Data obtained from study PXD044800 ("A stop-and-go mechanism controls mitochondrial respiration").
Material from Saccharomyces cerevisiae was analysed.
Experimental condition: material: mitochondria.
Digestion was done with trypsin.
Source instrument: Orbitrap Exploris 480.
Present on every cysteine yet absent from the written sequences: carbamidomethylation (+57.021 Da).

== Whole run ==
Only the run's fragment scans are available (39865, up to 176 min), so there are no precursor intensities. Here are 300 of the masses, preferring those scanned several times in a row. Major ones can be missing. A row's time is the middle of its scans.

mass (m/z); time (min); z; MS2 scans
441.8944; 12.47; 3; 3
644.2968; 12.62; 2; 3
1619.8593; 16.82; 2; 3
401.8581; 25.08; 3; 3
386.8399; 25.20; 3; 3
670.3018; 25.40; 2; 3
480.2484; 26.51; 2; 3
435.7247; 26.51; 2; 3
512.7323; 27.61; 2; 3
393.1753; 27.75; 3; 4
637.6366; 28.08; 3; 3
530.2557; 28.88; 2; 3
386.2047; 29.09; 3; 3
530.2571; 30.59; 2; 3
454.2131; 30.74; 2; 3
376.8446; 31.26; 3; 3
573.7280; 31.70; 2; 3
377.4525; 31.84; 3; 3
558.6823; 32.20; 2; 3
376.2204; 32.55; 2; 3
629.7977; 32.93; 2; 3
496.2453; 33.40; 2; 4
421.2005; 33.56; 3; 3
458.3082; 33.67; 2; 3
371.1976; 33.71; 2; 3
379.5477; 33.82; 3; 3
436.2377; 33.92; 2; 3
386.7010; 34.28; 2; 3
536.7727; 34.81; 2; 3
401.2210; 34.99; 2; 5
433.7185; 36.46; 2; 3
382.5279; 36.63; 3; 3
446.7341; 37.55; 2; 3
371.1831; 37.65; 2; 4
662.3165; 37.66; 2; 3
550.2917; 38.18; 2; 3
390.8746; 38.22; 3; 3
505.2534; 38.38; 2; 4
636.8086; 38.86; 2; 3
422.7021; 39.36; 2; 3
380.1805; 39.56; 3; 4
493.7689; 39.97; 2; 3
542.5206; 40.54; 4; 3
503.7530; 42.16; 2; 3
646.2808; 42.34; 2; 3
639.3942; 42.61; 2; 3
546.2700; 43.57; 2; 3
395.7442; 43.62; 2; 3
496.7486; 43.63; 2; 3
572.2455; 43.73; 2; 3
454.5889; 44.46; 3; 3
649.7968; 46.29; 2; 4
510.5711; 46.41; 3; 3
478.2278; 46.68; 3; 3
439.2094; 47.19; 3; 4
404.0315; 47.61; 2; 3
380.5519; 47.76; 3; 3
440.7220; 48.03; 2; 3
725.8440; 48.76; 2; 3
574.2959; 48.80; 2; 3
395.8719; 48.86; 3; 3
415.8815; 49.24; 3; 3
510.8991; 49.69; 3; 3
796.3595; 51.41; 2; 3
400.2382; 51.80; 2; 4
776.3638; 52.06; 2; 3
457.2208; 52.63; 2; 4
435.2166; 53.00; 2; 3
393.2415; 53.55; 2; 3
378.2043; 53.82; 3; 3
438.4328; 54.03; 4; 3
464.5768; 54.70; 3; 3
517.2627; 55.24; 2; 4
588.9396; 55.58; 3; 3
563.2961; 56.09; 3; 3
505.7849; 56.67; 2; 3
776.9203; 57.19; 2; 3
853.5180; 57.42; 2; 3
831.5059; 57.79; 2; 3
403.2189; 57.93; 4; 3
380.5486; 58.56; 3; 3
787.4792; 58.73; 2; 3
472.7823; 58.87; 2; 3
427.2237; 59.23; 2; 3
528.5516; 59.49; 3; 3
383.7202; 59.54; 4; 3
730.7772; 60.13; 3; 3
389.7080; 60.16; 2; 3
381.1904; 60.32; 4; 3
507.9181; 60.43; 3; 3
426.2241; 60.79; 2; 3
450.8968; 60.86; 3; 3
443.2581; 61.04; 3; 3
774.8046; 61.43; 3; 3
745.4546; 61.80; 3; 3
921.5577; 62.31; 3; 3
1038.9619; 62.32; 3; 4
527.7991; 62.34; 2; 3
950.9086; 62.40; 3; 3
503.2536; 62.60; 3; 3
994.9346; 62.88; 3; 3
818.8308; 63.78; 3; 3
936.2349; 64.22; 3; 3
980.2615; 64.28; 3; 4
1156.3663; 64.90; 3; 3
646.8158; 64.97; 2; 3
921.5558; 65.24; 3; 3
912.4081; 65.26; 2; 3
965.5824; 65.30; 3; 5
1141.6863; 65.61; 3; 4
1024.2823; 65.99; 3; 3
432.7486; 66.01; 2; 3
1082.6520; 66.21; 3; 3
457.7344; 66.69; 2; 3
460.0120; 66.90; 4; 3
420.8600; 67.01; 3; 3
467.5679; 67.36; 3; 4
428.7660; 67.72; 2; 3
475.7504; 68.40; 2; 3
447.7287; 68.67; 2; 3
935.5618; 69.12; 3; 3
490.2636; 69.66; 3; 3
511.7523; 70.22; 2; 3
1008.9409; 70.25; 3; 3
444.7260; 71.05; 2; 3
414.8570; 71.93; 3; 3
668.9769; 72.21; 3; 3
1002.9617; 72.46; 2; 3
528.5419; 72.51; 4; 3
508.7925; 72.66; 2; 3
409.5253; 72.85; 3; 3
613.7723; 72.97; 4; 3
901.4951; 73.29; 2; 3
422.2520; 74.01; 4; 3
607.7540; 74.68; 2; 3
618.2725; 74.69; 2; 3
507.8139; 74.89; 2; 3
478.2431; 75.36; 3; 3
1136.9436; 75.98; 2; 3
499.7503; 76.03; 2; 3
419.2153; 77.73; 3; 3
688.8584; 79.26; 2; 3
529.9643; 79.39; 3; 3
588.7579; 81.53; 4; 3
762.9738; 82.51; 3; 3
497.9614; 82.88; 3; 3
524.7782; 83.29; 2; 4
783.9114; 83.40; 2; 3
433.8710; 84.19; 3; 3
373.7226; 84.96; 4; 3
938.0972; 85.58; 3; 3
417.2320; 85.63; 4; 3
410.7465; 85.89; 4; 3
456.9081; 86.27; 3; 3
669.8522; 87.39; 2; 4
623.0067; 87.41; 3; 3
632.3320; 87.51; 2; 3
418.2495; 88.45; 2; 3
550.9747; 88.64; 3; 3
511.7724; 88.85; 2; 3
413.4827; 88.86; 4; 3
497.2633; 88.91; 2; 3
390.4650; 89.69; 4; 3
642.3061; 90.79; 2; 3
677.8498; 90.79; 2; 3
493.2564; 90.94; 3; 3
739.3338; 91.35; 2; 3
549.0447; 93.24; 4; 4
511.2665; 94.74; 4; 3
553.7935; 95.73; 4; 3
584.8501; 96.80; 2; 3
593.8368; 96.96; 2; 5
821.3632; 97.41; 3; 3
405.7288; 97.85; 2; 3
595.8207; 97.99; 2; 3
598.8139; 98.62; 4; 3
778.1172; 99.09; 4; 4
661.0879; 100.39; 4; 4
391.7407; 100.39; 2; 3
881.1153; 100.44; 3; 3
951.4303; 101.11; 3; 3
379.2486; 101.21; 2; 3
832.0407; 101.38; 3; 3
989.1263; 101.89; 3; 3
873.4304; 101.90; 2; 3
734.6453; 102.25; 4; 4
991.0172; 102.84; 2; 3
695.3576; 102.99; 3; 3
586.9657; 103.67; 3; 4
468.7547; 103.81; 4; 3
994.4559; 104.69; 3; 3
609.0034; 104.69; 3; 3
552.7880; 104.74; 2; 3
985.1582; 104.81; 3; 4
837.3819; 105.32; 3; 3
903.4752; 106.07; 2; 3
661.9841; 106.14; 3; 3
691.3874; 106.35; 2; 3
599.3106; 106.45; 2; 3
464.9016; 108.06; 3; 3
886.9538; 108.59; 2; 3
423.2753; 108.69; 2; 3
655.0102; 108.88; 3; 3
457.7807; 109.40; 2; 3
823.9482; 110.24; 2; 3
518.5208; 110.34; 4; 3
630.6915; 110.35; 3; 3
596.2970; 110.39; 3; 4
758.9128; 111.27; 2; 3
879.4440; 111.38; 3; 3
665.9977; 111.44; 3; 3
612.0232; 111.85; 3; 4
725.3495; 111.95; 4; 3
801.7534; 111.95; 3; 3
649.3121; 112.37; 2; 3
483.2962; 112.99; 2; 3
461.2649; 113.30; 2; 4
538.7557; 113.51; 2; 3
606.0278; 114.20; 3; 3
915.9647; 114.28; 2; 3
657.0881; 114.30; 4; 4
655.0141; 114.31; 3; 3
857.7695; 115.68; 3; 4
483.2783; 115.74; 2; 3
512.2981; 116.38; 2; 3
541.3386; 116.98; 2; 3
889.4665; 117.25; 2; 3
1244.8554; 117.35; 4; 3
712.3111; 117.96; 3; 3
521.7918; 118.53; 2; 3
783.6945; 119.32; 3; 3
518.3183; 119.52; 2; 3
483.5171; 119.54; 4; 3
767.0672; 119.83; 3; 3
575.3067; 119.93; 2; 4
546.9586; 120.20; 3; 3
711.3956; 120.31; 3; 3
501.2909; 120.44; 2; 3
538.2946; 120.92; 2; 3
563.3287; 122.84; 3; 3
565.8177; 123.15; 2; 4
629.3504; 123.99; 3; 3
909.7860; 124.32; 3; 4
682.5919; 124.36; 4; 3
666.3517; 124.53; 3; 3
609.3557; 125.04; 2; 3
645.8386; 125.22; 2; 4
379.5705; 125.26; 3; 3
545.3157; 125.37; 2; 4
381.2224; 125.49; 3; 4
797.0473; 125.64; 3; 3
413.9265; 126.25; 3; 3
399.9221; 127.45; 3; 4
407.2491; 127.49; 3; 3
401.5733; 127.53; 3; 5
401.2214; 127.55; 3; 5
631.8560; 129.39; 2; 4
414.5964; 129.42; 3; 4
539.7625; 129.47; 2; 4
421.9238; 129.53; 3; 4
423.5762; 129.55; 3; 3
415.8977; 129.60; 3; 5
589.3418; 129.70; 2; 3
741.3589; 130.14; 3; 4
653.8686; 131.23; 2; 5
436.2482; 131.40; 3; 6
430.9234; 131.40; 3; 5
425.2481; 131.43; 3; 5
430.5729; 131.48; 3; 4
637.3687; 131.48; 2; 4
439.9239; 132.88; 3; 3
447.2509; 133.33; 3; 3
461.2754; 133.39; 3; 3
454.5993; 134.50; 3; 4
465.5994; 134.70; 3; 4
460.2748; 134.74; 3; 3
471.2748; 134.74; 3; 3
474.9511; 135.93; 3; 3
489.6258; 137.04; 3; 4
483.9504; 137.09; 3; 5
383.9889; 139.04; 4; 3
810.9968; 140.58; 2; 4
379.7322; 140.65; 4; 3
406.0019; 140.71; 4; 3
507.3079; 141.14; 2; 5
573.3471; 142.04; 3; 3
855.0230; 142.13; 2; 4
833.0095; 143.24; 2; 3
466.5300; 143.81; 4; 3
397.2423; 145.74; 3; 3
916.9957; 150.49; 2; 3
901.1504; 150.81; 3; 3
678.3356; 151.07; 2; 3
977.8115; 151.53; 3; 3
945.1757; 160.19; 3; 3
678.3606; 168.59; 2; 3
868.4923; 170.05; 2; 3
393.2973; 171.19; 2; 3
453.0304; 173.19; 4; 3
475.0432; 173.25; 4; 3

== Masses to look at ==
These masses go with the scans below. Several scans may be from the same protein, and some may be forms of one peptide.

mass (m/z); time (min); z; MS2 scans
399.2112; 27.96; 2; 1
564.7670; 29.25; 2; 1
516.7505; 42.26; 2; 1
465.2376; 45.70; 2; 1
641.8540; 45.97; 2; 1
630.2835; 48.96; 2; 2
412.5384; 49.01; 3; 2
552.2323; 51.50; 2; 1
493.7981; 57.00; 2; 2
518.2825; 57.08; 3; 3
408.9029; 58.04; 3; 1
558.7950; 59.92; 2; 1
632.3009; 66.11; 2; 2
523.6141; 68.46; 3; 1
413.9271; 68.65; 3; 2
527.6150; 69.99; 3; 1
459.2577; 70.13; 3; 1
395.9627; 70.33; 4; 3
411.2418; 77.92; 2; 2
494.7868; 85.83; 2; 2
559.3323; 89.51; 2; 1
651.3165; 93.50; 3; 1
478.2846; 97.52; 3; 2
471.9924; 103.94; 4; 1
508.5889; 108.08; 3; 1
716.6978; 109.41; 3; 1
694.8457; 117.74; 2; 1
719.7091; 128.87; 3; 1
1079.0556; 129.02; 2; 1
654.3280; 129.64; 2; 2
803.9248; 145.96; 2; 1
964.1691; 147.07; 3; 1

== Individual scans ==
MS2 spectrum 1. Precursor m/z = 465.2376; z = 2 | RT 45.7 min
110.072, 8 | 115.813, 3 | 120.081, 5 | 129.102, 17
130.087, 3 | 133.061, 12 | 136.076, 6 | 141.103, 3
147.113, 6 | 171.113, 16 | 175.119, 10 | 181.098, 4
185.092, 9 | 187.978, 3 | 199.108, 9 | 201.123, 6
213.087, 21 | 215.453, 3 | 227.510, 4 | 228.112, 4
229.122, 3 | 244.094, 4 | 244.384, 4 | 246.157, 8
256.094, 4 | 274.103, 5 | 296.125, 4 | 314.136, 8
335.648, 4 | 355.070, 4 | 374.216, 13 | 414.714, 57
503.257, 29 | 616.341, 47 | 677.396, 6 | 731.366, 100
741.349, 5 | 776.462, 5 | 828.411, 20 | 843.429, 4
Peptide call: TPDLEQAR, almost certain, 99%
Source protein: Mitochondrial 2-methylisocitrate lyase ICL2 (ICL2, Q12031)
Marked peaks: a2 (171.113), y1 (175.119), b2-H2O (181.098), internal PD-CO (185.092), b2 (199.108), internal PD (213.087), y2 (246.157), b3-H2O (296.125), b3 (314.136), y3 (374.216), y7^2 (414.714), y4 (503.257), y5 (616.341), y6 (731.366)

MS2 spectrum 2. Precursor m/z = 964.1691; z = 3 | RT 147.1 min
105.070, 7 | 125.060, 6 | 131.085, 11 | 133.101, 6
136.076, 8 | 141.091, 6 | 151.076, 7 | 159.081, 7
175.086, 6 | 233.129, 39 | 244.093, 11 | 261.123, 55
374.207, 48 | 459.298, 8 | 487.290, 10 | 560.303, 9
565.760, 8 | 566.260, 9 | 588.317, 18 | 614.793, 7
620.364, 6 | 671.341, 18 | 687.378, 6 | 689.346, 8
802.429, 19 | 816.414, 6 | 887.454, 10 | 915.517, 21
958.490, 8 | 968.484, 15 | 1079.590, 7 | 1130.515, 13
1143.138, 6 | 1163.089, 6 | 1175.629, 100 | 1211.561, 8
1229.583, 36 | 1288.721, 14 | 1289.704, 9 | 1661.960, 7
Peptide call: NEW(ox)IKAQEDVPYLLPYILEAEAAAK, less likely, 35% / another sequence or form, more likely than not, 65%
Source protein: Cytochrome b-c1 complex subunit 7, mitochondrial (QCR7, P00128), if the peptide is right
Marked peaks: immonium Y (136.076), internal PY-CO (233.129), b2 (244.093), internal PY (261.123), internal PYL (374.207), internal PYLL (487.290), y6 (560.303), b9^2 (565.760), b9^2 isotope (566.260), y11^2 (588.317), y7-H2O (671.341), y7 (689.346), y8 (802.429), y9 (915.517), p-NH3^3 (958.490), b9 (1130.515), y11 (1175.629), b10-H2O (1211.561), b10 (1229.583), y12 (1288.721)

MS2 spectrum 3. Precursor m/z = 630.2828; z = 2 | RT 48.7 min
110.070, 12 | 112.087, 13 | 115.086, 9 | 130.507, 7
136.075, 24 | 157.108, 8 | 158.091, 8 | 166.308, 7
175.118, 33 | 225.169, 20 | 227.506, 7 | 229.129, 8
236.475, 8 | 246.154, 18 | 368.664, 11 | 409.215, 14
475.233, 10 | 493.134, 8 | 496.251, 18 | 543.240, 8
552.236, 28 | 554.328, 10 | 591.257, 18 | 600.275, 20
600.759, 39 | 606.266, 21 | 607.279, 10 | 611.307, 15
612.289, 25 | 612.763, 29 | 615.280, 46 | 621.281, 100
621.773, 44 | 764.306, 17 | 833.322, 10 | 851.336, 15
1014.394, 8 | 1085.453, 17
Peptide call: RLPEDESYAR with an aluminium ion in place of three protons (+23.958 Da) (unlocalised), highly likely, 90%
Source protein: Cytochrome b-c1 complex subunit 7, mitochondrial (QCR7, P00128)
Marked peaks: immonium R-NH3 (112.087), immonium Y (136.075), y1-H2O (157.108), y1-NH3 (158.091), y1 (175.118), y2-NH3 (229.129), y2 (246.154), y3 (409.215), y4 (496.251), y9^2 (552.236), b5 (611.307), p-H2O^2 (621.281), p-NH3^2 (621.773), b6 (764.306), b7-H2O (833.322), b7 (851.336), b8 (1014.394), b9 (1085.453)

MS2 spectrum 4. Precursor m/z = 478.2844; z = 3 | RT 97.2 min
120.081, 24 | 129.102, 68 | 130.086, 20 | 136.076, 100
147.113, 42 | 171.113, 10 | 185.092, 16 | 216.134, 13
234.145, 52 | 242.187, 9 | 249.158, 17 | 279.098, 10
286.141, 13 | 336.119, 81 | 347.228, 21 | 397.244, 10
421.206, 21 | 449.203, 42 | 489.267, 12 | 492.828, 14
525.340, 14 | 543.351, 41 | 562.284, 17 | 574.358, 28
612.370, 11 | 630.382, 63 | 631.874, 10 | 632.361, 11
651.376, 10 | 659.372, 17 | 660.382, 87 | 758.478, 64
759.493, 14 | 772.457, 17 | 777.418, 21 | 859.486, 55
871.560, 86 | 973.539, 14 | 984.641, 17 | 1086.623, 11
Peptide call: IGDYILKSPVLSK, almost certain, 99%
Source protein: Cytochrome b-c1 complex subunit 7, mitochondrial (QCR7, P00128)
Marked peaks: y1-H2O (129.102), y1-NH3 (130.086), immonium Y (136.076), y1 (147.113), b2 (171.113), internal SP (185.092), y2-H2O (216.134), y2 (234.145), internal LK (242.187), internal DY (279.098), b3 (286.141), internal GDY (336.119), y3 (347.228), internal SPVL (397.244), a4 (421.206), b4 (449.203), y9^2 (492.828), y5-H2O (525.340), y5 (543.351), b5 (562.284), y10^2 (574.358), y6-H2O (612.370), y6 (630.382), y11^2 (631.874), y12-H2O^2 (651.376), y12^2 (660.382), y7 (758.478), y8 (871.560), y9 (984.641), b10 (1086.623)

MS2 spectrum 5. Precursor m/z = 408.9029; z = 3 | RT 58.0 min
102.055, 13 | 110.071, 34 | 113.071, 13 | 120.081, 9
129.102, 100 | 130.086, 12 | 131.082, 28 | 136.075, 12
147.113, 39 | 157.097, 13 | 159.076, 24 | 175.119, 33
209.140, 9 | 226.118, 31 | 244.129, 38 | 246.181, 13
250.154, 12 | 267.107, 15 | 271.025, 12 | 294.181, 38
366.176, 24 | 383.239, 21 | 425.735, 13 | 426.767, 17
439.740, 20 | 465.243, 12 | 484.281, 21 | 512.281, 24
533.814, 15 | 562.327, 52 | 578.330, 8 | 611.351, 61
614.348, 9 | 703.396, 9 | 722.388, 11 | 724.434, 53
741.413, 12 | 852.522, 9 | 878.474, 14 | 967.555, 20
Peptide call: TGVDKIVEHVK, almost certain, 99%
Source protein: Protein SCO1, mitochondrial (SCO1, P23833)
Marked peaks: immonium E (102.055), immonium H (110.071), y1-H2O (129.102), y1-NH3 (130.086), a2 (131.082), y1 (147.113), internal GV (157.097), b2 (159.076), internal DK (244.129), y2 (246.181), internal EH (267.107), internal VEH (366.176), y3 (383.239), y7^2 (426.767), internal VEHV (465.243), y8^2 (484.281), y4 (512.281), y9^2 (533.814), y10^2 (562.327), y5 (611.351), b6 (614.348), y6 (724.434), y7 (852.522), y8 (967.555)

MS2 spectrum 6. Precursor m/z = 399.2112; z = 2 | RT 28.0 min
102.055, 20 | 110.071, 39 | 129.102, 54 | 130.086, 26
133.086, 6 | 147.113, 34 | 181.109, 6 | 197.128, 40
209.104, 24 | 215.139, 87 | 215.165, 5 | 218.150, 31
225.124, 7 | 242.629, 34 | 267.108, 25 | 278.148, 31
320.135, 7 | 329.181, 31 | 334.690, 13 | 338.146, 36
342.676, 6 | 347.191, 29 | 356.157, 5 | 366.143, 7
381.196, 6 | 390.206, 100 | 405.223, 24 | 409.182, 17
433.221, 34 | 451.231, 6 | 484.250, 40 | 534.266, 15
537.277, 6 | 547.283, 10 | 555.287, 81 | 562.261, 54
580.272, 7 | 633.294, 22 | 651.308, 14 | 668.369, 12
Peptide call: ELAHEAK, almost certain, 99%
Source protein: ATP synthase subunit 4, mitochondrial (ATP4, P05626)
Marked peaks: a1 (102.055), immonium H (110.071), y1-H2O (129.102), y1-NH3 (130.086), y1 (147.113), internal AH-CO (181.109), internal AH (209.104), a2 (215.139), y2 (218.150), b2-H2O (225.124), y4^2 (242.629), internal HE (267.108), y5^2 (278.148), internal AHE-H2O (320.135), y3-H2O (329.181), y6^2 (334.690), internal AHE (338.146), y3 (347.191), p-H2O^2 (390.206), internal AHEA (409.182), b4-H2O (433.221), b4 (451.231), y4 (484.250), y5-H2O (537.277), y5 (555.287), b5-H2O (562.261), b5 (580.272), b6-H2O (633.294), b6 (651.308), y6 (668.369)

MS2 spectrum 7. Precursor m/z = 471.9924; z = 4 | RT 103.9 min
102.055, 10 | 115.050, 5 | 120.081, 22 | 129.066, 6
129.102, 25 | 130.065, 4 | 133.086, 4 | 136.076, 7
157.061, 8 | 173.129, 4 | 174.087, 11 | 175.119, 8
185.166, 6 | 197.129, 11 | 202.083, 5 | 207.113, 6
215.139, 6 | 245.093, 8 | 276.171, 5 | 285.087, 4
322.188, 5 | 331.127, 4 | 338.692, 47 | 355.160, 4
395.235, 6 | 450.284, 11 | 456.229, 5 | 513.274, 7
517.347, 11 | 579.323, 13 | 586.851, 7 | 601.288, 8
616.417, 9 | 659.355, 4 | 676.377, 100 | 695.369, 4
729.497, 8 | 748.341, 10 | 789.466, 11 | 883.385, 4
Peptide call: NSFFKEDEVIPEKFR, almost certain, 99%
Source protein: Mitochondrial nuclease (NUC1, P08466)
Marked peaks: immonium E (102.055), immonium F (120.081), a2 (174.087), y1 (175.119), b2 (202.083), internal FK (276.171), y2 (322.188), y5^2 (338.692), y6^2 (395.235), y3 (450.284), y4 (579.323), y5-NH3 (659.355), y5 (676.377), y11^2 (695.369), y6 (789.466)

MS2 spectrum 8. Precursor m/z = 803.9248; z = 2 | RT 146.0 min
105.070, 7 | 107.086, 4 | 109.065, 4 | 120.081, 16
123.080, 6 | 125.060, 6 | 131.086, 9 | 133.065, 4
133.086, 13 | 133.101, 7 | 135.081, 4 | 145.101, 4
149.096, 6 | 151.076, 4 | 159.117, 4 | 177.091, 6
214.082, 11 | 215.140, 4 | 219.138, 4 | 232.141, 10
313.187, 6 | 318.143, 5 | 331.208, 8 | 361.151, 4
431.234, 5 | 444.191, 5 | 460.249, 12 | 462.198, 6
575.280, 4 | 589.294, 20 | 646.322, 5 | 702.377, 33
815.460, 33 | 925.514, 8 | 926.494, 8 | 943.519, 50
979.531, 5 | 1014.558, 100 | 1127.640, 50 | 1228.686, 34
Peptide call: GSSFTLAQLIEEVGR, almost certain, 99%
Source protein: Uncharacterized protein YNR040W (YNR040W, P53736)
Marked peaks: immonium F (120.081), b3-H2O (214.082), internal TL (215.140), y2 (232.141), internal LAQ (313.187), y3 (331.208), b4-H2O (361.151), y4 (460.249), b5-H2O (462.198), b6-H2O (575.280), y5 (589.294), b7-H2O (646.322), y6 (702.377), y7 (815.460), y8-H2O (925.514), y8-NH3 (926.494), y8 (943.519), y9 (1014.558), y10 (1127.640), y11 (1228.686)

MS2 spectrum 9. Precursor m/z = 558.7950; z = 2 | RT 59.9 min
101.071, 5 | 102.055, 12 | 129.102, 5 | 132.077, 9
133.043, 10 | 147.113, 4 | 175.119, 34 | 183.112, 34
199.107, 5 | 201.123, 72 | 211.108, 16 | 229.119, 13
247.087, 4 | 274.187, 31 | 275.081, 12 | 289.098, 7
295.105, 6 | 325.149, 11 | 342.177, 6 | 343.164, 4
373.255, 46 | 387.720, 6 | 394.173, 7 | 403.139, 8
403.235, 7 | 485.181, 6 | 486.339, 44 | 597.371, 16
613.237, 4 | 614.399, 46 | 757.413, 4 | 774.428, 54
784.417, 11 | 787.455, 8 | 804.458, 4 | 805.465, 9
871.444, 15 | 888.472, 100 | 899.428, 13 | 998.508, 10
Peptide call: EVNCQIVVR, almost certain, 99%
Source protein: Mitochondrial nuclease (NUC1, P08466)
Marked peaks: immonium Q (101.071), a1 (102.055), immonium C(cam) (133.043), y1 (175.119), a2 (201.123), b2-H2O (211.108), b2 (229.119), internal NC-CO (247.087), y2 (274.187), internal NC (275.081), internal CQ (289.098), b3-H2O (325.149), b3 (343.164), y3 (373.255), y6^2 (387.720), internal NCQ (403.139), b4-H2O (485.181), y4 (486.339), y5-NH3 (597.371), b5-H2O (613.237), y5 (614.399), y6 (774.428), y7-NH3 (871.444), y7 (888.472)

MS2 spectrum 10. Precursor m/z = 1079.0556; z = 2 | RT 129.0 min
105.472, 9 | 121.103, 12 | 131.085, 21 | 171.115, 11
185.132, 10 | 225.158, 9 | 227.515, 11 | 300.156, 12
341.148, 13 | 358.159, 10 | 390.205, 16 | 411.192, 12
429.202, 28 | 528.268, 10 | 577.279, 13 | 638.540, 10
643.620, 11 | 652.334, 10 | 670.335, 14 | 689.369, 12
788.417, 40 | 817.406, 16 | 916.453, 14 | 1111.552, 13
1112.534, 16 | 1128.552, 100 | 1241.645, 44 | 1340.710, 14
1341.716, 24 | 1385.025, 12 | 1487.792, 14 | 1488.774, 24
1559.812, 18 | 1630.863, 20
Peptide call: EDIAVAAFVLPNEPISNETK, highly likely, 90%
Source protein: Mitochondrial nuclease (NUC1, P08466)
Marked peaks: internal AV (171.115), internal DIA (300.156), internal PNE (341.148), b3 (358.159), b4-H2O (411.192), b4 (429.202), b5 (528.268), b7-H2O (652.334), b7 (670.335), y7 (788.417), b8 (817.406), y10 (1128.552), y11 (1241.645), y12 (1340.710), y13 (1487.792)

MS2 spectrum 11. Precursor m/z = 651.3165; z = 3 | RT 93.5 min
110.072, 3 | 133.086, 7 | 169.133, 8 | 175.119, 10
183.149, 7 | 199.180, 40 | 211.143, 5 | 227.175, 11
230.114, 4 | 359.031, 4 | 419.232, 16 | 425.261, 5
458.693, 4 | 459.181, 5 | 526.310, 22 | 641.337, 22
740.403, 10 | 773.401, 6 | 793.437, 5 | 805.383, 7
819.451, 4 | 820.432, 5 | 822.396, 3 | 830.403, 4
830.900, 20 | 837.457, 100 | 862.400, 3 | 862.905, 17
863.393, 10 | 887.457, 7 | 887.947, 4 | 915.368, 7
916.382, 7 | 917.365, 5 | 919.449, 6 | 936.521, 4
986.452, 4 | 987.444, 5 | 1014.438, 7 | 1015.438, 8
Peptide call: LMDPTFSN(deam)ESFTRHLR, less likely, 35% / another sequence or form, more likely than not, 65%
Source protein: Mitochondrial import inner membrane translocase subunit TIM44 (TIM44, Q01852), if the peptide is right
Marked peaks: immonium H (110.072), y1 (175.119), y3 (425.261)

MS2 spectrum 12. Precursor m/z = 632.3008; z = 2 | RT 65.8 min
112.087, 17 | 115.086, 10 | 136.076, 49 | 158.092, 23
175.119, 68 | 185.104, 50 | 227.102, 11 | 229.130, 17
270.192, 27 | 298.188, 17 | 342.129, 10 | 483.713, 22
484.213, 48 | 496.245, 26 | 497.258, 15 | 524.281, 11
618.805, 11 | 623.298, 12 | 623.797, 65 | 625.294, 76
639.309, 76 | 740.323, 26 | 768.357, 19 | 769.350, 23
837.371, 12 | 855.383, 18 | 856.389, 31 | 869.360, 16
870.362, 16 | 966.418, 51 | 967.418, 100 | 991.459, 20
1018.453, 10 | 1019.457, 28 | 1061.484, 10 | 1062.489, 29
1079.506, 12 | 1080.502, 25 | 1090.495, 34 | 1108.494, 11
Compared with scan 3, the neutral mass is about 4.04 Da heavier. Recurring here: that scan's y1 and y4. Shifted by that mass: that scan's b6 to 768.357, b7 to 855.383, b8 to 1018.453.
Peptide call: (fo)-RLPEDESYAR, highly likely, 85% / another sequence or form, less likely, 15%
Source protein: Cytochrome b-c1 complex subunit 7, mitochondrial (QCR7, P00128)
Marked peaks: immonium R-NH3 (112.087), immonium Y (136.076), y1-NH3 (158.092), y1 (175.119), b1 (185.104), internal PE (227.102), y2-NH3 (229.130), a2 (270.192), b2 (298.188), internal PED (342.129), y8^2 (483.713), y4 (496.245), b4 (524.281), p-H2O^2 (623.298), p-NH3^2 (623.797), y5 (625.294), b5 (639.309), y6 (740.323), b6 (768.357), b7-H2O (837.371), b7 (855.383), y7 (869.360), y7 isotope (870.362), y8 (966.418), b8 (1018.453), y9-H2O (1061.484), y9-NH3 (1062.489), y9 (1079.506)

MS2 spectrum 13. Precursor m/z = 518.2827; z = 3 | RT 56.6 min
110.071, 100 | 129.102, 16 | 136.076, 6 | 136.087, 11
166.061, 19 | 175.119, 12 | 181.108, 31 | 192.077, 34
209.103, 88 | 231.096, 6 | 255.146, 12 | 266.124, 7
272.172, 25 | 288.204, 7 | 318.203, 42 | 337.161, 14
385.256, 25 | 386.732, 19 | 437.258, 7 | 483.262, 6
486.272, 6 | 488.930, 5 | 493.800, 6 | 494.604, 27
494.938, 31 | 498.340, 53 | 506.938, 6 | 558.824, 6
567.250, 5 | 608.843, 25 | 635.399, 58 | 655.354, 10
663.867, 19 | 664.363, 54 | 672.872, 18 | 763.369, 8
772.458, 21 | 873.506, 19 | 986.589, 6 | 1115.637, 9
Peptide call: AHQTELTHHLLPR, almost certain, 99%
Source protein: Cytochrome b-c1 complex subunit 7, mitochondrial (QCR7, P00128)
Marked peaks: immonium H (110.071), y1 (175.119), a2 (181.108), b2 (209.103), internal TE (231.096), y2-NH3 (255.146), internal HQ (266.124), y2 (272.172), y5^2 (318.203), b3 (337.161), y3 (385.256), y6^2 (386.732), y7^2 (437.258), y8^2 (493.800), y12^3 (494.604), y12^3 isotope (494.938), y4 (498.340), b5 (567.250), y10^2 (608.843), y5 (635.399), y11-H2O^2 (663.867), y11-NH3^2 (664.363), y11^2 (672.872), b7-H2O (763.369), y6 (772.458), y7 (873.506), y8 (986.589), y9 (1115.637)

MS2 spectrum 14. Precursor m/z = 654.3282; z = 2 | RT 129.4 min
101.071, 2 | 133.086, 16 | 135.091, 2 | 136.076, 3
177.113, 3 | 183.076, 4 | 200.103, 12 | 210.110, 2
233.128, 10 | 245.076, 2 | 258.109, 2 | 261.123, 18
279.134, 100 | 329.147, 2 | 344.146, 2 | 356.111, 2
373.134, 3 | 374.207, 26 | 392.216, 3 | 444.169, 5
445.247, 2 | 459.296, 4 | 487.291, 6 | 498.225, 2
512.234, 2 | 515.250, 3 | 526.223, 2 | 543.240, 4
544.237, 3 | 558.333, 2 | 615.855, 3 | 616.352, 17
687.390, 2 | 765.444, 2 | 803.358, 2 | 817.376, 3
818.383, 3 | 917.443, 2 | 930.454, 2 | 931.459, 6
Peptide call: AQEDVPYLLPY, almost certain, 99%
Source protein: Cytochrome b-c1 complex subunit 7, mitochondrial (QCR7, P00128)
Marked peaks: immonium Q (101.071), immonium Y (136.076), b2-NH3 (183.076), b2 (200.103), internal ED (245.076), internal QE (258.109), y2-H2O (261.123), y2 (279.134), b3 (329.147), internal EDV (344.146), internal QED (373.134), y3-H2O (374.207), y3 (392.216), b4 (444.169), y4-H2O (487.291), b5-NH3 (526.223), b5 (543.240), b7 (803.358)

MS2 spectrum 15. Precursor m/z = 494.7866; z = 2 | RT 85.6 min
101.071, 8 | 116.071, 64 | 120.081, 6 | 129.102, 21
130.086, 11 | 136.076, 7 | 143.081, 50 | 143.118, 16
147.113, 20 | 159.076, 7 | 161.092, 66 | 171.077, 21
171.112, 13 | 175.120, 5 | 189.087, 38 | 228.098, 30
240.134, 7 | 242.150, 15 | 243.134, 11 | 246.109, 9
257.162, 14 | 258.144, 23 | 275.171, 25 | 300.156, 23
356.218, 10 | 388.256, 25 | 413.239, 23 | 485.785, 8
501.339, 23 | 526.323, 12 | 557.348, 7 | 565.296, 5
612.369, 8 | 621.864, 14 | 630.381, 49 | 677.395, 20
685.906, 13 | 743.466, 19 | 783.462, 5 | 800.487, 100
Peptide call: STGLELLQK, almost certain, 99%
Source protein: Mitochondrial nuclease (NUC1, P08466)
Marked peaks: immonium Q (101.071), y1-H2O (129.102), y1-NH3 (130.086), internal GL-CO (143.118), y1 (147.113), internal TG (159.076), a2 (161.092), b2-H2O (171.077), internal GL (171.112), b2 (189.087), b3-H2O (228.098), internal LQ (242.150), internal LE (243.134), b3 (246.109), y2-H2O (257.162), y2-NH3 (258.144), y2 (275.171), internal GLE (300.156), internal LEL (356.218), y3 (388.256), internal GLEL (413.239), p-H2O^2 (485.785), y4 (501.339), y5-H2O (612.369), y5 (630.381), y6 (743.466), y7-NH3 (783.462), y7 (800.487)

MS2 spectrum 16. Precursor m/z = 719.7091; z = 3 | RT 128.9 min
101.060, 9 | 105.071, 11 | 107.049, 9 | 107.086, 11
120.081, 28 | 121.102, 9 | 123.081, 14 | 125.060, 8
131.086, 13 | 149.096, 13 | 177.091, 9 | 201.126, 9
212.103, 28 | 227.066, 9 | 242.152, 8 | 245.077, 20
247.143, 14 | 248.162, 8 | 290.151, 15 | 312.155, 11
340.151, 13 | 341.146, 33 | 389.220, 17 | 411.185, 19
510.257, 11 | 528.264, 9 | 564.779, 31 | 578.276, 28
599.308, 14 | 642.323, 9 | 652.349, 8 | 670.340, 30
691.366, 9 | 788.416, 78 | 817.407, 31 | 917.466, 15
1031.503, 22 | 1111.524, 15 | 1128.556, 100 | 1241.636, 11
Same neutral mass as scan 10, in a different charge state and at about the same time. Recurring here: that scan's b5, b7, b8, y7, y10 and y11.
Peptide call: EDIAVAAFVLPNEPISNETK, almost certain, 99%
Source protein: Mitochondrial nuclease (NUC1, P08466)
Marked peaks: immonium F (120.081), internal PN (212.103), b2-H2O (227.066), internal AVA (242.152), b2 (245.077), internal FV (247.143), y2 (248.162), internal AAF (290.151), b3-H2O (340.151), internal PNE (341.146), internal VAAF (389.220), b4-H2O (411.185), b5-H2O (510.257), b5 (528.264), y10^2 (564.779), y5 (578.276), b6 (599.308), b7 (670.340), y6 (691.366), y7 (788.416), b8 (817.407), y8 (917.466), y9 (1031.503), y10-NH3 (1111.524), y10 (1128.556), y11 (1241.636)

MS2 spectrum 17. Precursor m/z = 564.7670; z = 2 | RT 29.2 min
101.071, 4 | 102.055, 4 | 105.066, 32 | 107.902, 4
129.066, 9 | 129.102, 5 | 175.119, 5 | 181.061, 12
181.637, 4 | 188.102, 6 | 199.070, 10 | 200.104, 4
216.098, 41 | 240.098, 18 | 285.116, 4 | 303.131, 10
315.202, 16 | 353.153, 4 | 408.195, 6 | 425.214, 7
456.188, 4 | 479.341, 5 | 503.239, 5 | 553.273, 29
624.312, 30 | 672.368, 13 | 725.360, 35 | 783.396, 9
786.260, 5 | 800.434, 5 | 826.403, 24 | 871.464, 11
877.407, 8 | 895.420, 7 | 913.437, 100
Peptide call: SQSTTAGAYSR, almost certain, 99%
Source protein: ATP-dependent permease PDR12 (PDR12, Q02785)
Marked peaks: immonium Q (101.071), internal AG (129.066), y1 (175.119), a2 (188.102), b2-NH3 (199.070), internal AGA (200.104), b2 (216.098), b3-H2O (285.116), b3 (303.131), y3 (425.214), y5 (553.273), y6 (624.312), y7 (725.360), y8 (826.403), y9-H2O (895.420), y9 (913.437)

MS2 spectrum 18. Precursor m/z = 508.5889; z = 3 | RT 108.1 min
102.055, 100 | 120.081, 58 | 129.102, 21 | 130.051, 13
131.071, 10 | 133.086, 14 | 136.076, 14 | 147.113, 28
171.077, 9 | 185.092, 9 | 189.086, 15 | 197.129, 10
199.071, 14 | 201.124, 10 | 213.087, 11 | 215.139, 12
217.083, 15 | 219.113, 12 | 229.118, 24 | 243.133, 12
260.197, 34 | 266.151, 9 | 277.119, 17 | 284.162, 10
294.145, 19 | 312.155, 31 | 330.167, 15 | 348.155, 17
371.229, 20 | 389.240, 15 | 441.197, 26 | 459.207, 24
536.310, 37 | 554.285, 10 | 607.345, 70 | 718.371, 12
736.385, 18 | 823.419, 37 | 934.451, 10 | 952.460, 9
Peptide call: ETVELESEAFELK, almost certain, 99%
Source protein: ATP synthase subunit 4, mitochondrial (ATP4, P05626)
Marked peaks: a1 (102.055), immonium F (120.081), y1-H2O (129.102), y1 (147.113), internal ES-CO (189.086), internal ES-H2O (199.071), internal TV (201.124), b2-H2O (213.087), internal EL-CO (215.139), internal ES (217.083), internal AF (219.113), internal VE (229.118), internal EL (243.133), y2 (260.197), internal FE (277.119), b3-H2O (312.155), b3 (330.167), internal EAF (348.155), y3-H2O (371.229), y3 (389.240), b4-H2O (441.197), b4 (459.207), y4 (536.310), b5-H2O (554.285), y5 (607.345), y6-H2O (718.371), y6 (736.385), y7 (823.419), y8-H2O (934.451), y8 (952.460)

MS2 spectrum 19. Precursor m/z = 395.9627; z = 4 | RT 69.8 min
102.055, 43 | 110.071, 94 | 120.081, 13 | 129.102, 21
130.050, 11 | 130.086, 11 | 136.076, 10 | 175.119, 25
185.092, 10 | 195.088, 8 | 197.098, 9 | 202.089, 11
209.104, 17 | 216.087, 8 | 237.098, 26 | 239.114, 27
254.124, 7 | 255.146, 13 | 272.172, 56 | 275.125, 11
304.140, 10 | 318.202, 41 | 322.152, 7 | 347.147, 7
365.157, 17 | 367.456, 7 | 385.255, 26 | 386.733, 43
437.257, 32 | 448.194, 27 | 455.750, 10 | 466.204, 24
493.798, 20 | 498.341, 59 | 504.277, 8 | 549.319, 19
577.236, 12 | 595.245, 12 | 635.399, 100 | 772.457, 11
Peptide call: unidentified

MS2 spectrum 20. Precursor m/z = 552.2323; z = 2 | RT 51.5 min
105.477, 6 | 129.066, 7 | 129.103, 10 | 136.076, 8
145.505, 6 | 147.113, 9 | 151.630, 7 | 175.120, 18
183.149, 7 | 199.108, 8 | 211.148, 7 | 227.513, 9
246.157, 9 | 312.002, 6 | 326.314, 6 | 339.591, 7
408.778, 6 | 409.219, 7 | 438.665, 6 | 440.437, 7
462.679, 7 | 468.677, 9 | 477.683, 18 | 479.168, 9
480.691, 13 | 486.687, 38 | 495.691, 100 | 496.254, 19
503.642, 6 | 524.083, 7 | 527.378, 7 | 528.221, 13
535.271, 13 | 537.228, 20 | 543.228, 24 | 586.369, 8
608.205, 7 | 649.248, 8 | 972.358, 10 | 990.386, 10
Compared with scan 3, this peptide measures about 156.10 Da lighter. Shared peaks include scan 3's y1, y2, y3 and y4. Moved by the same mass: scan 3's b6 to 608.205 (b5 here).
Peptide call: LPEDESYAR plus an aluminium ion in place of three protons (+23.958 Da), site not determined, highly likely, 90%
Source protein: Cytochrome b-c1 complex subunit 7, mitochondrial (QCR7, P00128)
Marked peaks: immonium Y (136.076), y1 (175.120), a2 (183.149), b2 (211.148), y2 (246.157), y3 (409.219), y8-H2O^2 (486.687), y8^2 (495.691), y4 (496.254), p-H2O^2 (543.228), b5 (608.205), y5 (649.248), y8-H2O (972.358), y8 (990.386)

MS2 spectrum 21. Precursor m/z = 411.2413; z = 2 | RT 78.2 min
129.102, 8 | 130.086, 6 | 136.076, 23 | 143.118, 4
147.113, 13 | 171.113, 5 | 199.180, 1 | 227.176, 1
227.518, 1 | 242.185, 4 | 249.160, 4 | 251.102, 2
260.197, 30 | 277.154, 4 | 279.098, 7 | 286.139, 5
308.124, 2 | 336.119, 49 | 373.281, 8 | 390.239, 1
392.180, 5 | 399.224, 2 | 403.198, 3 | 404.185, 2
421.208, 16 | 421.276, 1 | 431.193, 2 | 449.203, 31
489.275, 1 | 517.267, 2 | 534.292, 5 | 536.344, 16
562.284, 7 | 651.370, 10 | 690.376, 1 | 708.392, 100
Relative to scan 4, the neutral mass is about 611.36 Da lighter. Recurring here: scan 4's b2, b3, b4, b5 and y1. Shifted by that mass: that scan's y8 to 260.197 (y2 here), y9 to 373.281 (y3 here).
Peptide call: IGDYILK, almost certain, 99%
Source protein: Cytochrome b-c1 complex subunit 7, mitochondrial (QCR7, P00128)
Marked peaks: y1-H2O (129.102), y1-NH3 (130.086), immonium Y (136.076), a2 (143.118), y1 (147.113), b2 (171.113), internal IL-CO (199.180), internal IL (227.176), y2-H2O (242.185), internal YI-CO (249.160), internal DY-CO (251.102), y2 (260.197), internal YI (277.154), internal DY (279.098), b3 (286.139), internal GDY (336.119), y3 (373.281), internal YIL (390.239), internal DYI (392.180), a4 (421.208), b4-H2O (431.193), b4 (449.203), a5 (534.292), y4 (536.344), b5 (562.284), y5 (651.370), y6-H2O (690.376), y6 (708.392)

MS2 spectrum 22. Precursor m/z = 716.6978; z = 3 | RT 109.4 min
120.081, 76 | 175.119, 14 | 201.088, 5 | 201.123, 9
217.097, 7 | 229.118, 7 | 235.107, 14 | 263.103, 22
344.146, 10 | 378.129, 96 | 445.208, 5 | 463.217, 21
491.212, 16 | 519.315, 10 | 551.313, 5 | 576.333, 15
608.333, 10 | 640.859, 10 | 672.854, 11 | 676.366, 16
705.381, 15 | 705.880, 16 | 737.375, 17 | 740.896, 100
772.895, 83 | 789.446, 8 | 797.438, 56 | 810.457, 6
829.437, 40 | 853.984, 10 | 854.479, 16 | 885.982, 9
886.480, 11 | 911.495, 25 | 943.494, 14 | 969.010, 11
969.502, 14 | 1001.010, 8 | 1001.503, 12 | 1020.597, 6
Peptide call: FDDLIAEENPIM(ox)QTALRR, almost certain, 99%
Source protein: Cytochrome b-c1 complex subunit 7, mitochondrial (QCR7, P00128)
Marked peaks: immonium F (120.081), y1 (175.119), internal AE (201.088), internal DL-CO (201.123), internal DL (229.118), a2 (235.107), b2 (263.103), internal DDL (344.146), b3 (378.129), a4 (463.217), b4 (491.212), y9-CH4SO^2 (519.315), y9^2 (551.313), y10-CH4SO^2 (576.333), y10^2 (608.333), y11-CH4SO^2 (640.859), y11^2 (672.854), y12-CH4SO^2 (705.381), y12-CH4SO^2 isotope (705.880), y12^2 (737.375), y13-CH4SO^2 (740.896), y13^2 (772.895), y14-CH4SO^2 (797.438), y14^2 (829.437), y15-CH4SO^2 (853.984), y15-CH4SO^2 isotope (854.479), y15^2 (885.982), y15^2 isotope (886.480), y16-CH4SO^2 (911.495), y16^2 (943.494), y17-CH4SO^2 (969.010), y17^2 (1001.010), y17^2 isotope (1001.503)

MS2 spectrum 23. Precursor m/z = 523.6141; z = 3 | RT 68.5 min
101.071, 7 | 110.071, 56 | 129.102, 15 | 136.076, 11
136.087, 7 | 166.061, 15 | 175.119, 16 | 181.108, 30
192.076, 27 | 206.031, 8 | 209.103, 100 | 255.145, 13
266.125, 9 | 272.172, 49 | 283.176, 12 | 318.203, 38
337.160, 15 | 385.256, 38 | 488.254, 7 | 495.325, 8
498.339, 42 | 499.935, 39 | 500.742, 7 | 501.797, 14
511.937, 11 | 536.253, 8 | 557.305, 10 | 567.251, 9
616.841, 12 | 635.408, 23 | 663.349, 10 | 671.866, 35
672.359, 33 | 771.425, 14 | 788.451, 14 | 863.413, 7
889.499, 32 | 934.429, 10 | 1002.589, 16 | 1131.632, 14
Compared with scan 13, the neutral mass is about 15.99 Da heavier. Shared peaks include scan 13's b2, b3, b5, y1, y2, y3, y4 and y5^2. Moved by the same mass, divided by the ion's charge: scan 13's y6 to 788.451, y7 to 889.499, y8 to 1002.589, y8^2 to 501.797, y9 to 1131.632.
Peptide call: AHQTELTH(ox)HLLPR, highly likely, 90%
Source protein: Cytochrome b-c1 complex subunit 7, mitochondrial (QCR7, P00128)
Marked peaks: immonium Q (101.071), immonium H (110.071), y1 (175.119), a2 (181.108), b2 (209.103), y2-NH3 (255.145), internal HQ (266.125), y2 (272.172), y5^2 (318.203), b3 (337.160), y3 (385.256), y4 (498.339), y12^3 (499.935), y8^2 (501.797), b9^2 (536.253), y9-H2O^2 (557.305), b5 (567.251), y10^2 (616.841), y11-H2O^2 (671.866), y11-NH3^2 (672.359), y6-NH3 (771.425), y6 (788.451), y7 (889.499), b8 (934.429), y8 (1002.589), y9 (1131.632)

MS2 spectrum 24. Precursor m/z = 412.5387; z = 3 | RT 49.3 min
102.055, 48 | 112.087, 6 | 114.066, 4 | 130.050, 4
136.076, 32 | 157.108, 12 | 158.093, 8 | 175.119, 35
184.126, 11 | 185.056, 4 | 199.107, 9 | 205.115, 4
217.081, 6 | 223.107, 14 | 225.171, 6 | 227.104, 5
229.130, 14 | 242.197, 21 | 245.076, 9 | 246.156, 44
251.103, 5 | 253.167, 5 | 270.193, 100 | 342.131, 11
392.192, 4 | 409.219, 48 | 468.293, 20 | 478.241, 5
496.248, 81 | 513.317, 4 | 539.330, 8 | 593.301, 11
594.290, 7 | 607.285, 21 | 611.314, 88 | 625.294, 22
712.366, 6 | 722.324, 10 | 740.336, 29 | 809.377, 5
Relative to scan 3, the neutral mass is about 23.96 Da lighter. Recurring here: that scan's b5, y1, y2, y3 and y4.
Peptide call: RLPEDESYAR, almost certain, 99%
Source protein: Cytochrome b-c1 complex subunit 7, mitochondrial (QCR7, P00128)
Marked peaks: immonium E (102.055), immonium R-NH3 (112.087), immonium Y (136.076), y1-H2O (157.108), y1-NH3 (158.093), y1 (175.119), b3^2 (184.126), internal PE-CO (199.107), y3^2 (205.115), internal ES (217.081), internal SY-CO (223.107), internal PE (227.104), y2-NH3 (229.130), a2 (242.197), internal ED (245.076), y2 (246.156), internal SY (251.103), b2-NH3 (253.167), b2 (270.193), internal PED (342.131), y3-NH3 (392.192), y3 (409.219), y4-H2O (478.241), y4 (496.248), b5-H2O (593.301), b5-NH3 (594.290), y5-H2O (607.285), b5 (611.314), y5 (625.294), b7-H2O (809.377)

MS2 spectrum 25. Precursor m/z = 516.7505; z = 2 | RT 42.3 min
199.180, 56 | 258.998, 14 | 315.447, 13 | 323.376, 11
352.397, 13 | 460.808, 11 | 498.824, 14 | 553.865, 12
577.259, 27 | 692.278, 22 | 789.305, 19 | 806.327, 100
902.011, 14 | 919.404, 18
Peptide call: LLNDDEASR, highly likely, 95%
Source protein: Pleiotropic ABC efflux transporter of multiple drugs (PDR5, P33302)
Marked peaks: a2 (199.180), y5 (577.259), y6 (692.278), y7-NH3 (789.305), y7 (806.327), y8 (919.404)

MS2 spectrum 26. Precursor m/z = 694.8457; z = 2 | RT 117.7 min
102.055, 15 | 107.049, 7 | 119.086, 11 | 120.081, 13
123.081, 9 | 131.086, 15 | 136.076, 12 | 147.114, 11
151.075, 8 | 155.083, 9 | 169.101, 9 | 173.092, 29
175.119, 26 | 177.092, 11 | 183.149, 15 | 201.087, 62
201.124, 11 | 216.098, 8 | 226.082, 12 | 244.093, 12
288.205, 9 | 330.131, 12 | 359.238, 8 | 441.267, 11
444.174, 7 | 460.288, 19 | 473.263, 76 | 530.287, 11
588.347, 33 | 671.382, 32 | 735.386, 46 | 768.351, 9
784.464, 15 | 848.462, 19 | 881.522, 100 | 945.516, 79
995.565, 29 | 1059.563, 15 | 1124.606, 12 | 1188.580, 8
Peptide call: AEENPIM(ox)QTALR, almost certain, 99%
Source protein: Cytochrome b-c1 complex subunit 7, mitochondrial (QCR7, P00128)
Marked peaks: immonium E (102.055), a2 (173.092), y1 (175.119), b2 (201.087), internal EN-CO (216.098), internal EN-H2O (226.082), internal EN (244.093), y2 (288.205), b3 (330.131), y3 (359.238), y8-CH4SO^2 (441.267), b4 (444.174), y4 (460.288), y8^2 (473.263), y9^2 (530.287), y5 (588.347), y6-CH4SO (671.382), y6 (735.386), y7-CH4SO (784.464), y7 (848.462), y8-CH4SO (881.522), y8 (945.516), y9-CH4SO (995.565), y9 (1059.563), y10-CH4SO (1124.606)

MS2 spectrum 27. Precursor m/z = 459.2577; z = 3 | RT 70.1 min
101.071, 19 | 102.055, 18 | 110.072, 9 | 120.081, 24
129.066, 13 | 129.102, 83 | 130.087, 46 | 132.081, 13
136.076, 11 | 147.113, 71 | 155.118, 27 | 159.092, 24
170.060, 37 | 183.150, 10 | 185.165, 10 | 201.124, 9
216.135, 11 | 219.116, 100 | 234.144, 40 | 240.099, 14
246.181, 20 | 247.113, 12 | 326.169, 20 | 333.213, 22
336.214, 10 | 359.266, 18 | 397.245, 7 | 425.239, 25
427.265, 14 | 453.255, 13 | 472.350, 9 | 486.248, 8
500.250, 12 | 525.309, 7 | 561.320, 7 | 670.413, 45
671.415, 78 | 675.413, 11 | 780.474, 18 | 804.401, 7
Peptide call: QQFKENEILVK, highly likely, 90%
Source protein: Small ribosomal subunit protein uS14m (MRP2, P10663)
Marked peaks: a1 (101.071), immonium E (102.055), immonium F (120.081), y1-H2O (129.102), y1-NH3 (130.087), y1 (147.113), b2-NH3 (240.099), y2 (246.181), y3 (359.266), p-H2O^3 (453.255), y4 (472.350), b8-H2O^2 (500.250)

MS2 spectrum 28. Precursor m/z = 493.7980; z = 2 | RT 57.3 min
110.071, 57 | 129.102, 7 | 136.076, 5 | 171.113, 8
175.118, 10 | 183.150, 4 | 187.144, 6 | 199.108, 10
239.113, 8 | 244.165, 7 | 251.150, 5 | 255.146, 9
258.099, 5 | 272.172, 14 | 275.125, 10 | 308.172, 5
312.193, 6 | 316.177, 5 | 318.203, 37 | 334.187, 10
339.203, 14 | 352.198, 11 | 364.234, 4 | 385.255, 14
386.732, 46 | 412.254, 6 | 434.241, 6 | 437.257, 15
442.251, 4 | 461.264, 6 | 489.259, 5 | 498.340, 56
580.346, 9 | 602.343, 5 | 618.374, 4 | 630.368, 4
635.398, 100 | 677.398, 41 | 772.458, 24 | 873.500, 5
Against scan 13, this peptide measures about 566.24 Da lighter. Shared peaks include scan 13's y3, y4, y5, y5^2, y6, y6^2, y7 and y7^2.
Peptide call: LTHHLLPR, almost certain, 99%
Source protein: Cytochrome b-c1 complex subunit 7, mitochondrial (QCR7, P00128)
Marked peaks: immonium H (110.071), y1 (175.118), a2 (187.144), internal TH (239.113), internal HL (251.150), y2-NH3 (255.146), y2 (272.172), internal HH (275.125), y5^2 (318.203), b3-H2O (334.187), b3 (352.198), internal HLL (364.234), y3 (385.255), y6^2 (386.732), y7^2 (437.257), a4 (461.264), b4 (489.259), y4 (498.340), b5 (602.343), y5-NH3 (618.374), y5 (635.398), y6 (772.458), y7 (873.500)

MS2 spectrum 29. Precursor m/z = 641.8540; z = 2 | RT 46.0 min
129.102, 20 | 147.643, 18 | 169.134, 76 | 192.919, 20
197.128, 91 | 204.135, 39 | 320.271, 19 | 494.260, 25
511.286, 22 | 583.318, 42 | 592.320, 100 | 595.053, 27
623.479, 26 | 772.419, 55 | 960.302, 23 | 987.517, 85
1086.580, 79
Peptide call: VPVGGTPIKDN(deam)GK, highly likely, 90%
Source protein: Protein SCO1, mitochondrial (SCO1, P23833)
Marked peaks: y1-H2O (129.102), a2 (169.134), b2 (197.128), y2 (204.135), y10^2 (494.260), b6 (511.286), y12-H2O^2 (583.318), y12^2 (592.320), y7 (772.419), y10 (987.517), y11 (1086.580)

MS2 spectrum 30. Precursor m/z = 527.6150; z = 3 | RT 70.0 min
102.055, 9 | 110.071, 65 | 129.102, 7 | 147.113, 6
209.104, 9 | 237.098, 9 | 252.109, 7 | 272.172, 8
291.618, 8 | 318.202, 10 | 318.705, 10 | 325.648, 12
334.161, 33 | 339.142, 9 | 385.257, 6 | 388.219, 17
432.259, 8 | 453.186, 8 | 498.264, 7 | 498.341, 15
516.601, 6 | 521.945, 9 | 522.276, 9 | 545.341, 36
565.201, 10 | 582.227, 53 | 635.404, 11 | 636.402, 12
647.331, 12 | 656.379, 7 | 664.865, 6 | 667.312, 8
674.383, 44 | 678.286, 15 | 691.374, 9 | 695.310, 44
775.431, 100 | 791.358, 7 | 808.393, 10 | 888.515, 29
Peptide call: not identified

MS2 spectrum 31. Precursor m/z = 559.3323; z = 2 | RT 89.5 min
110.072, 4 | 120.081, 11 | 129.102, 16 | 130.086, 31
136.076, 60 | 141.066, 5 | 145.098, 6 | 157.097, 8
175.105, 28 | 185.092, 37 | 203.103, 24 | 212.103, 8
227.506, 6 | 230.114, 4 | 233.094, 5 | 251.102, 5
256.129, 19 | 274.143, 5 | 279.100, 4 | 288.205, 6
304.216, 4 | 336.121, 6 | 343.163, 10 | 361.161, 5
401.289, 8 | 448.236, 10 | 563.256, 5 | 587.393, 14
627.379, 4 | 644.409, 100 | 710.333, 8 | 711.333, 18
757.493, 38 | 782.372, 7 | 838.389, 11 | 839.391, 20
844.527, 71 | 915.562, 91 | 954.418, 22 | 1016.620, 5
Peptide call: TTASLGSVIIR, almost certain, 99%
Source protein: Putative mitochondrial carrier protein PET8 (PET8, P38921)
Marked peaks: a2 (175.105), b2-H2O (185.092), b2 (203.103), b3-H2O (256.129), b3 (274.143), y2 (288.205), b4-H2O (343.163), y3 (401.289), y5 (587.393), y6-NH3 (627.379), y6 (644.409), y7 (757.493), y8 (844.527), y9 (915.562), y10 (1016.620)

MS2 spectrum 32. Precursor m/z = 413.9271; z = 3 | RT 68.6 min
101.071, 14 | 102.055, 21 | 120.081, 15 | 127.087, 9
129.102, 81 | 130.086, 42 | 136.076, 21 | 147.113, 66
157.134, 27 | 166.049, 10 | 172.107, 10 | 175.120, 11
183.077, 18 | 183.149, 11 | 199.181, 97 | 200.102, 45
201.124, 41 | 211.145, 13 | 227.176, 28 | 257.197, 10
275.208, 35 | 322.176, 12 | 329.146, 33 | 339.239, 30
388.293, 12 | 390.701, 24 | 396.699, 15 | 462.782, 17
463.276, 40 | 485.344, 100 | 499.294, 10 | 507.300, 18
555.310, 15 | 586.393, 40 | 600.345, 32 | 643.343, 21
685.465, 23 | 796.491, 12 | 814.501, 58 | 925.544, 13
Peptide call: LLAQEVTPLKK, almost certain, 99%
Source protein: Mitochondrial 2-methylisocitrate lyase ICL2 (ICL2, Q12031)
Marked peaks: immonium Q (101.071), immonium E (102.055), y1-H2O (129.102), y1-NH3 (130.086), y1 (147.113), internal AQ-CO (172.107), internal PL-CO (183.149), a2 (199.181), internal AQ (200.102), internal VT (201.124), internal PL (211.145), b2 (227.176), y2-H2O (257.197), y2 (275.208), internal AQE (329.146), internal PLK (339.239), y3 (388.293), y8-H2O^2 (462.782), y8-NH3^2 (463.276), y4 (485.344), y9^2 (507.300), b5 (555.310), y5 (586.393), y6 (685.465), y7-H2O (796.491), y7 (814.501), y8-NH3 (925.544)

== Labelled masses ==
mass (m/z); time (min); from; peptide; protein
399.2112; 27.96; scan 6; ELAHEAK; ATP4
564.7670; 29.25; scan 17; SQSTTAGAYSR; PDR12
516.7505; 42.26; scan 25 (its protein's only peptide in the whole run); LLNDDEASR; PDR5 (rests on one peptide)
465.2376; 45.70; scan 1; TPDLEQAR; ICL2
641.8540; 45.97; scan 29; VPVGGTPIKDN(deam)GK; SCO1
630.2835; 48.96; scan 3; RLPEDESYAR with an aluminium ion in place of three protons (+23.958 Da) (unlocalised); QCR7
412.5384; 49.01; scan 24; RLPEDESYAR; QCR7
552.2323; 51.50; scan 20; LPEDESYAR with an aluminium ion in place of three protons (+23.958 Da) (unlocalised); QCR7
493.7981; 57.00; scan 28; LTHHLLPR; QCR7
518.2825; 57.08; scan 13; AHQTELTHHLLPR; QCR7
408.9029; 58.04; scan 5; TGVDKIVEHVK; SCO1
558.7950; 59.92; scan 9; EVNCQIVVR; NUC1
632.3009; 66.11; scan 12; (fo)-RLPEDESYAR; QCR7
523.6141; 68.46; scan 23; AHQTELTH(ox)HLLPR; QCR7
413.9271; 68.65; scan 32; LLAQEVTPLKK; ICL2
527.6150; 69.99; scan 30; unassigned; -
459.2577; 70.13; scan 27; QQFKENEILVK; MRP2
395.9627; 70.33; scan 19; unassigned; -
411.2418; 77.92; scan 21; IGDYILK; QCR7
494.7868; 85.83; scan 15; STGLELLQK; NUC1
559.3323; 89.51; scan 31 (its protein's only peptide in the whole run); TTASLGSVIIR; PET8 (rests on one peptide)
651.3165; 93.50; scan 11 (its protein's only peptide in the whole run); LMDPTFSN(deam)ESFTRHLR (only a guess); TIM44, if the peptide is right (rests on one peptide)
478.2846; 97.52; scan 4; IGDYILKSPVLSK; QCR7
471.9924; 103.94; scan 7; NSFFKEDEVIPEKFR; NUC1
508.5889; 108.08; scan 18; ETVELESEAFELK; ATP4
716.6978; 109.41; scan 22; FDDLIAEENPIM(ox)QTALRR; QCR7
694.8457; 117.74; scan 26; AEENPIM(ox)QTALR; QCR7
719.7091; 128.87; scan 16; EDIAVAAFVLPNEPISNETK; NUC1
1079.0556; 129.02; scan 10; EDIAVAAFVLPNEPISNETK; NUC1
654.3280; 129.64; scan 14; AQEDVPYLLPY; QCR7
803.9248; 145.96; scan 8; GSSFTLAQLIEEVGR; YNR040W
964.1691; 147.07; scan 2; NEW(ox)IKAQEDVPYLLPYILEAEAAAK (only a guess); QCR7, if the peptide is right

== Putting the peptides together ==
- Scans 1 and 32: 2 peptides of Mitochondrial 2-methylisocitrate lyase ICL2 (ICL2, Q12031). These scans cover residues 380-390 and 434-441 of its 575 residues.
- Scans 3, 4, 12, 13, 14, 20, 21, 22, 23, 24, 26 and 28: 9 peptides of Cytochrome b-c1 complex subunit 7, mitochondrial (QCR7, P00128). These scans cover residues 11-23, 45-71, 78-90 and 96-106 of its 127 residues. Scan 2 may belong here too.
- Scans 5 and 29: 2 peptides of Protein SCO1, mitochondrial (SCO1, P23833). These scans cover residues 51-63 and 264-274 of its 295 residues.
- Scans 6 and 18: 2 peptides of ATP synthase subunit 4, mitochondrial (ATP4, P05626). These scans cover residues 164-176 and 180-186 of its 244 residues.
- Scans 7, 9, 10, 15 and 16: 4 peptides of Mitochondrial nuclease (NUC1, P08466). These scans cover residues 109-123, 245-264, 278-286 and 298-306 of its 329 residues.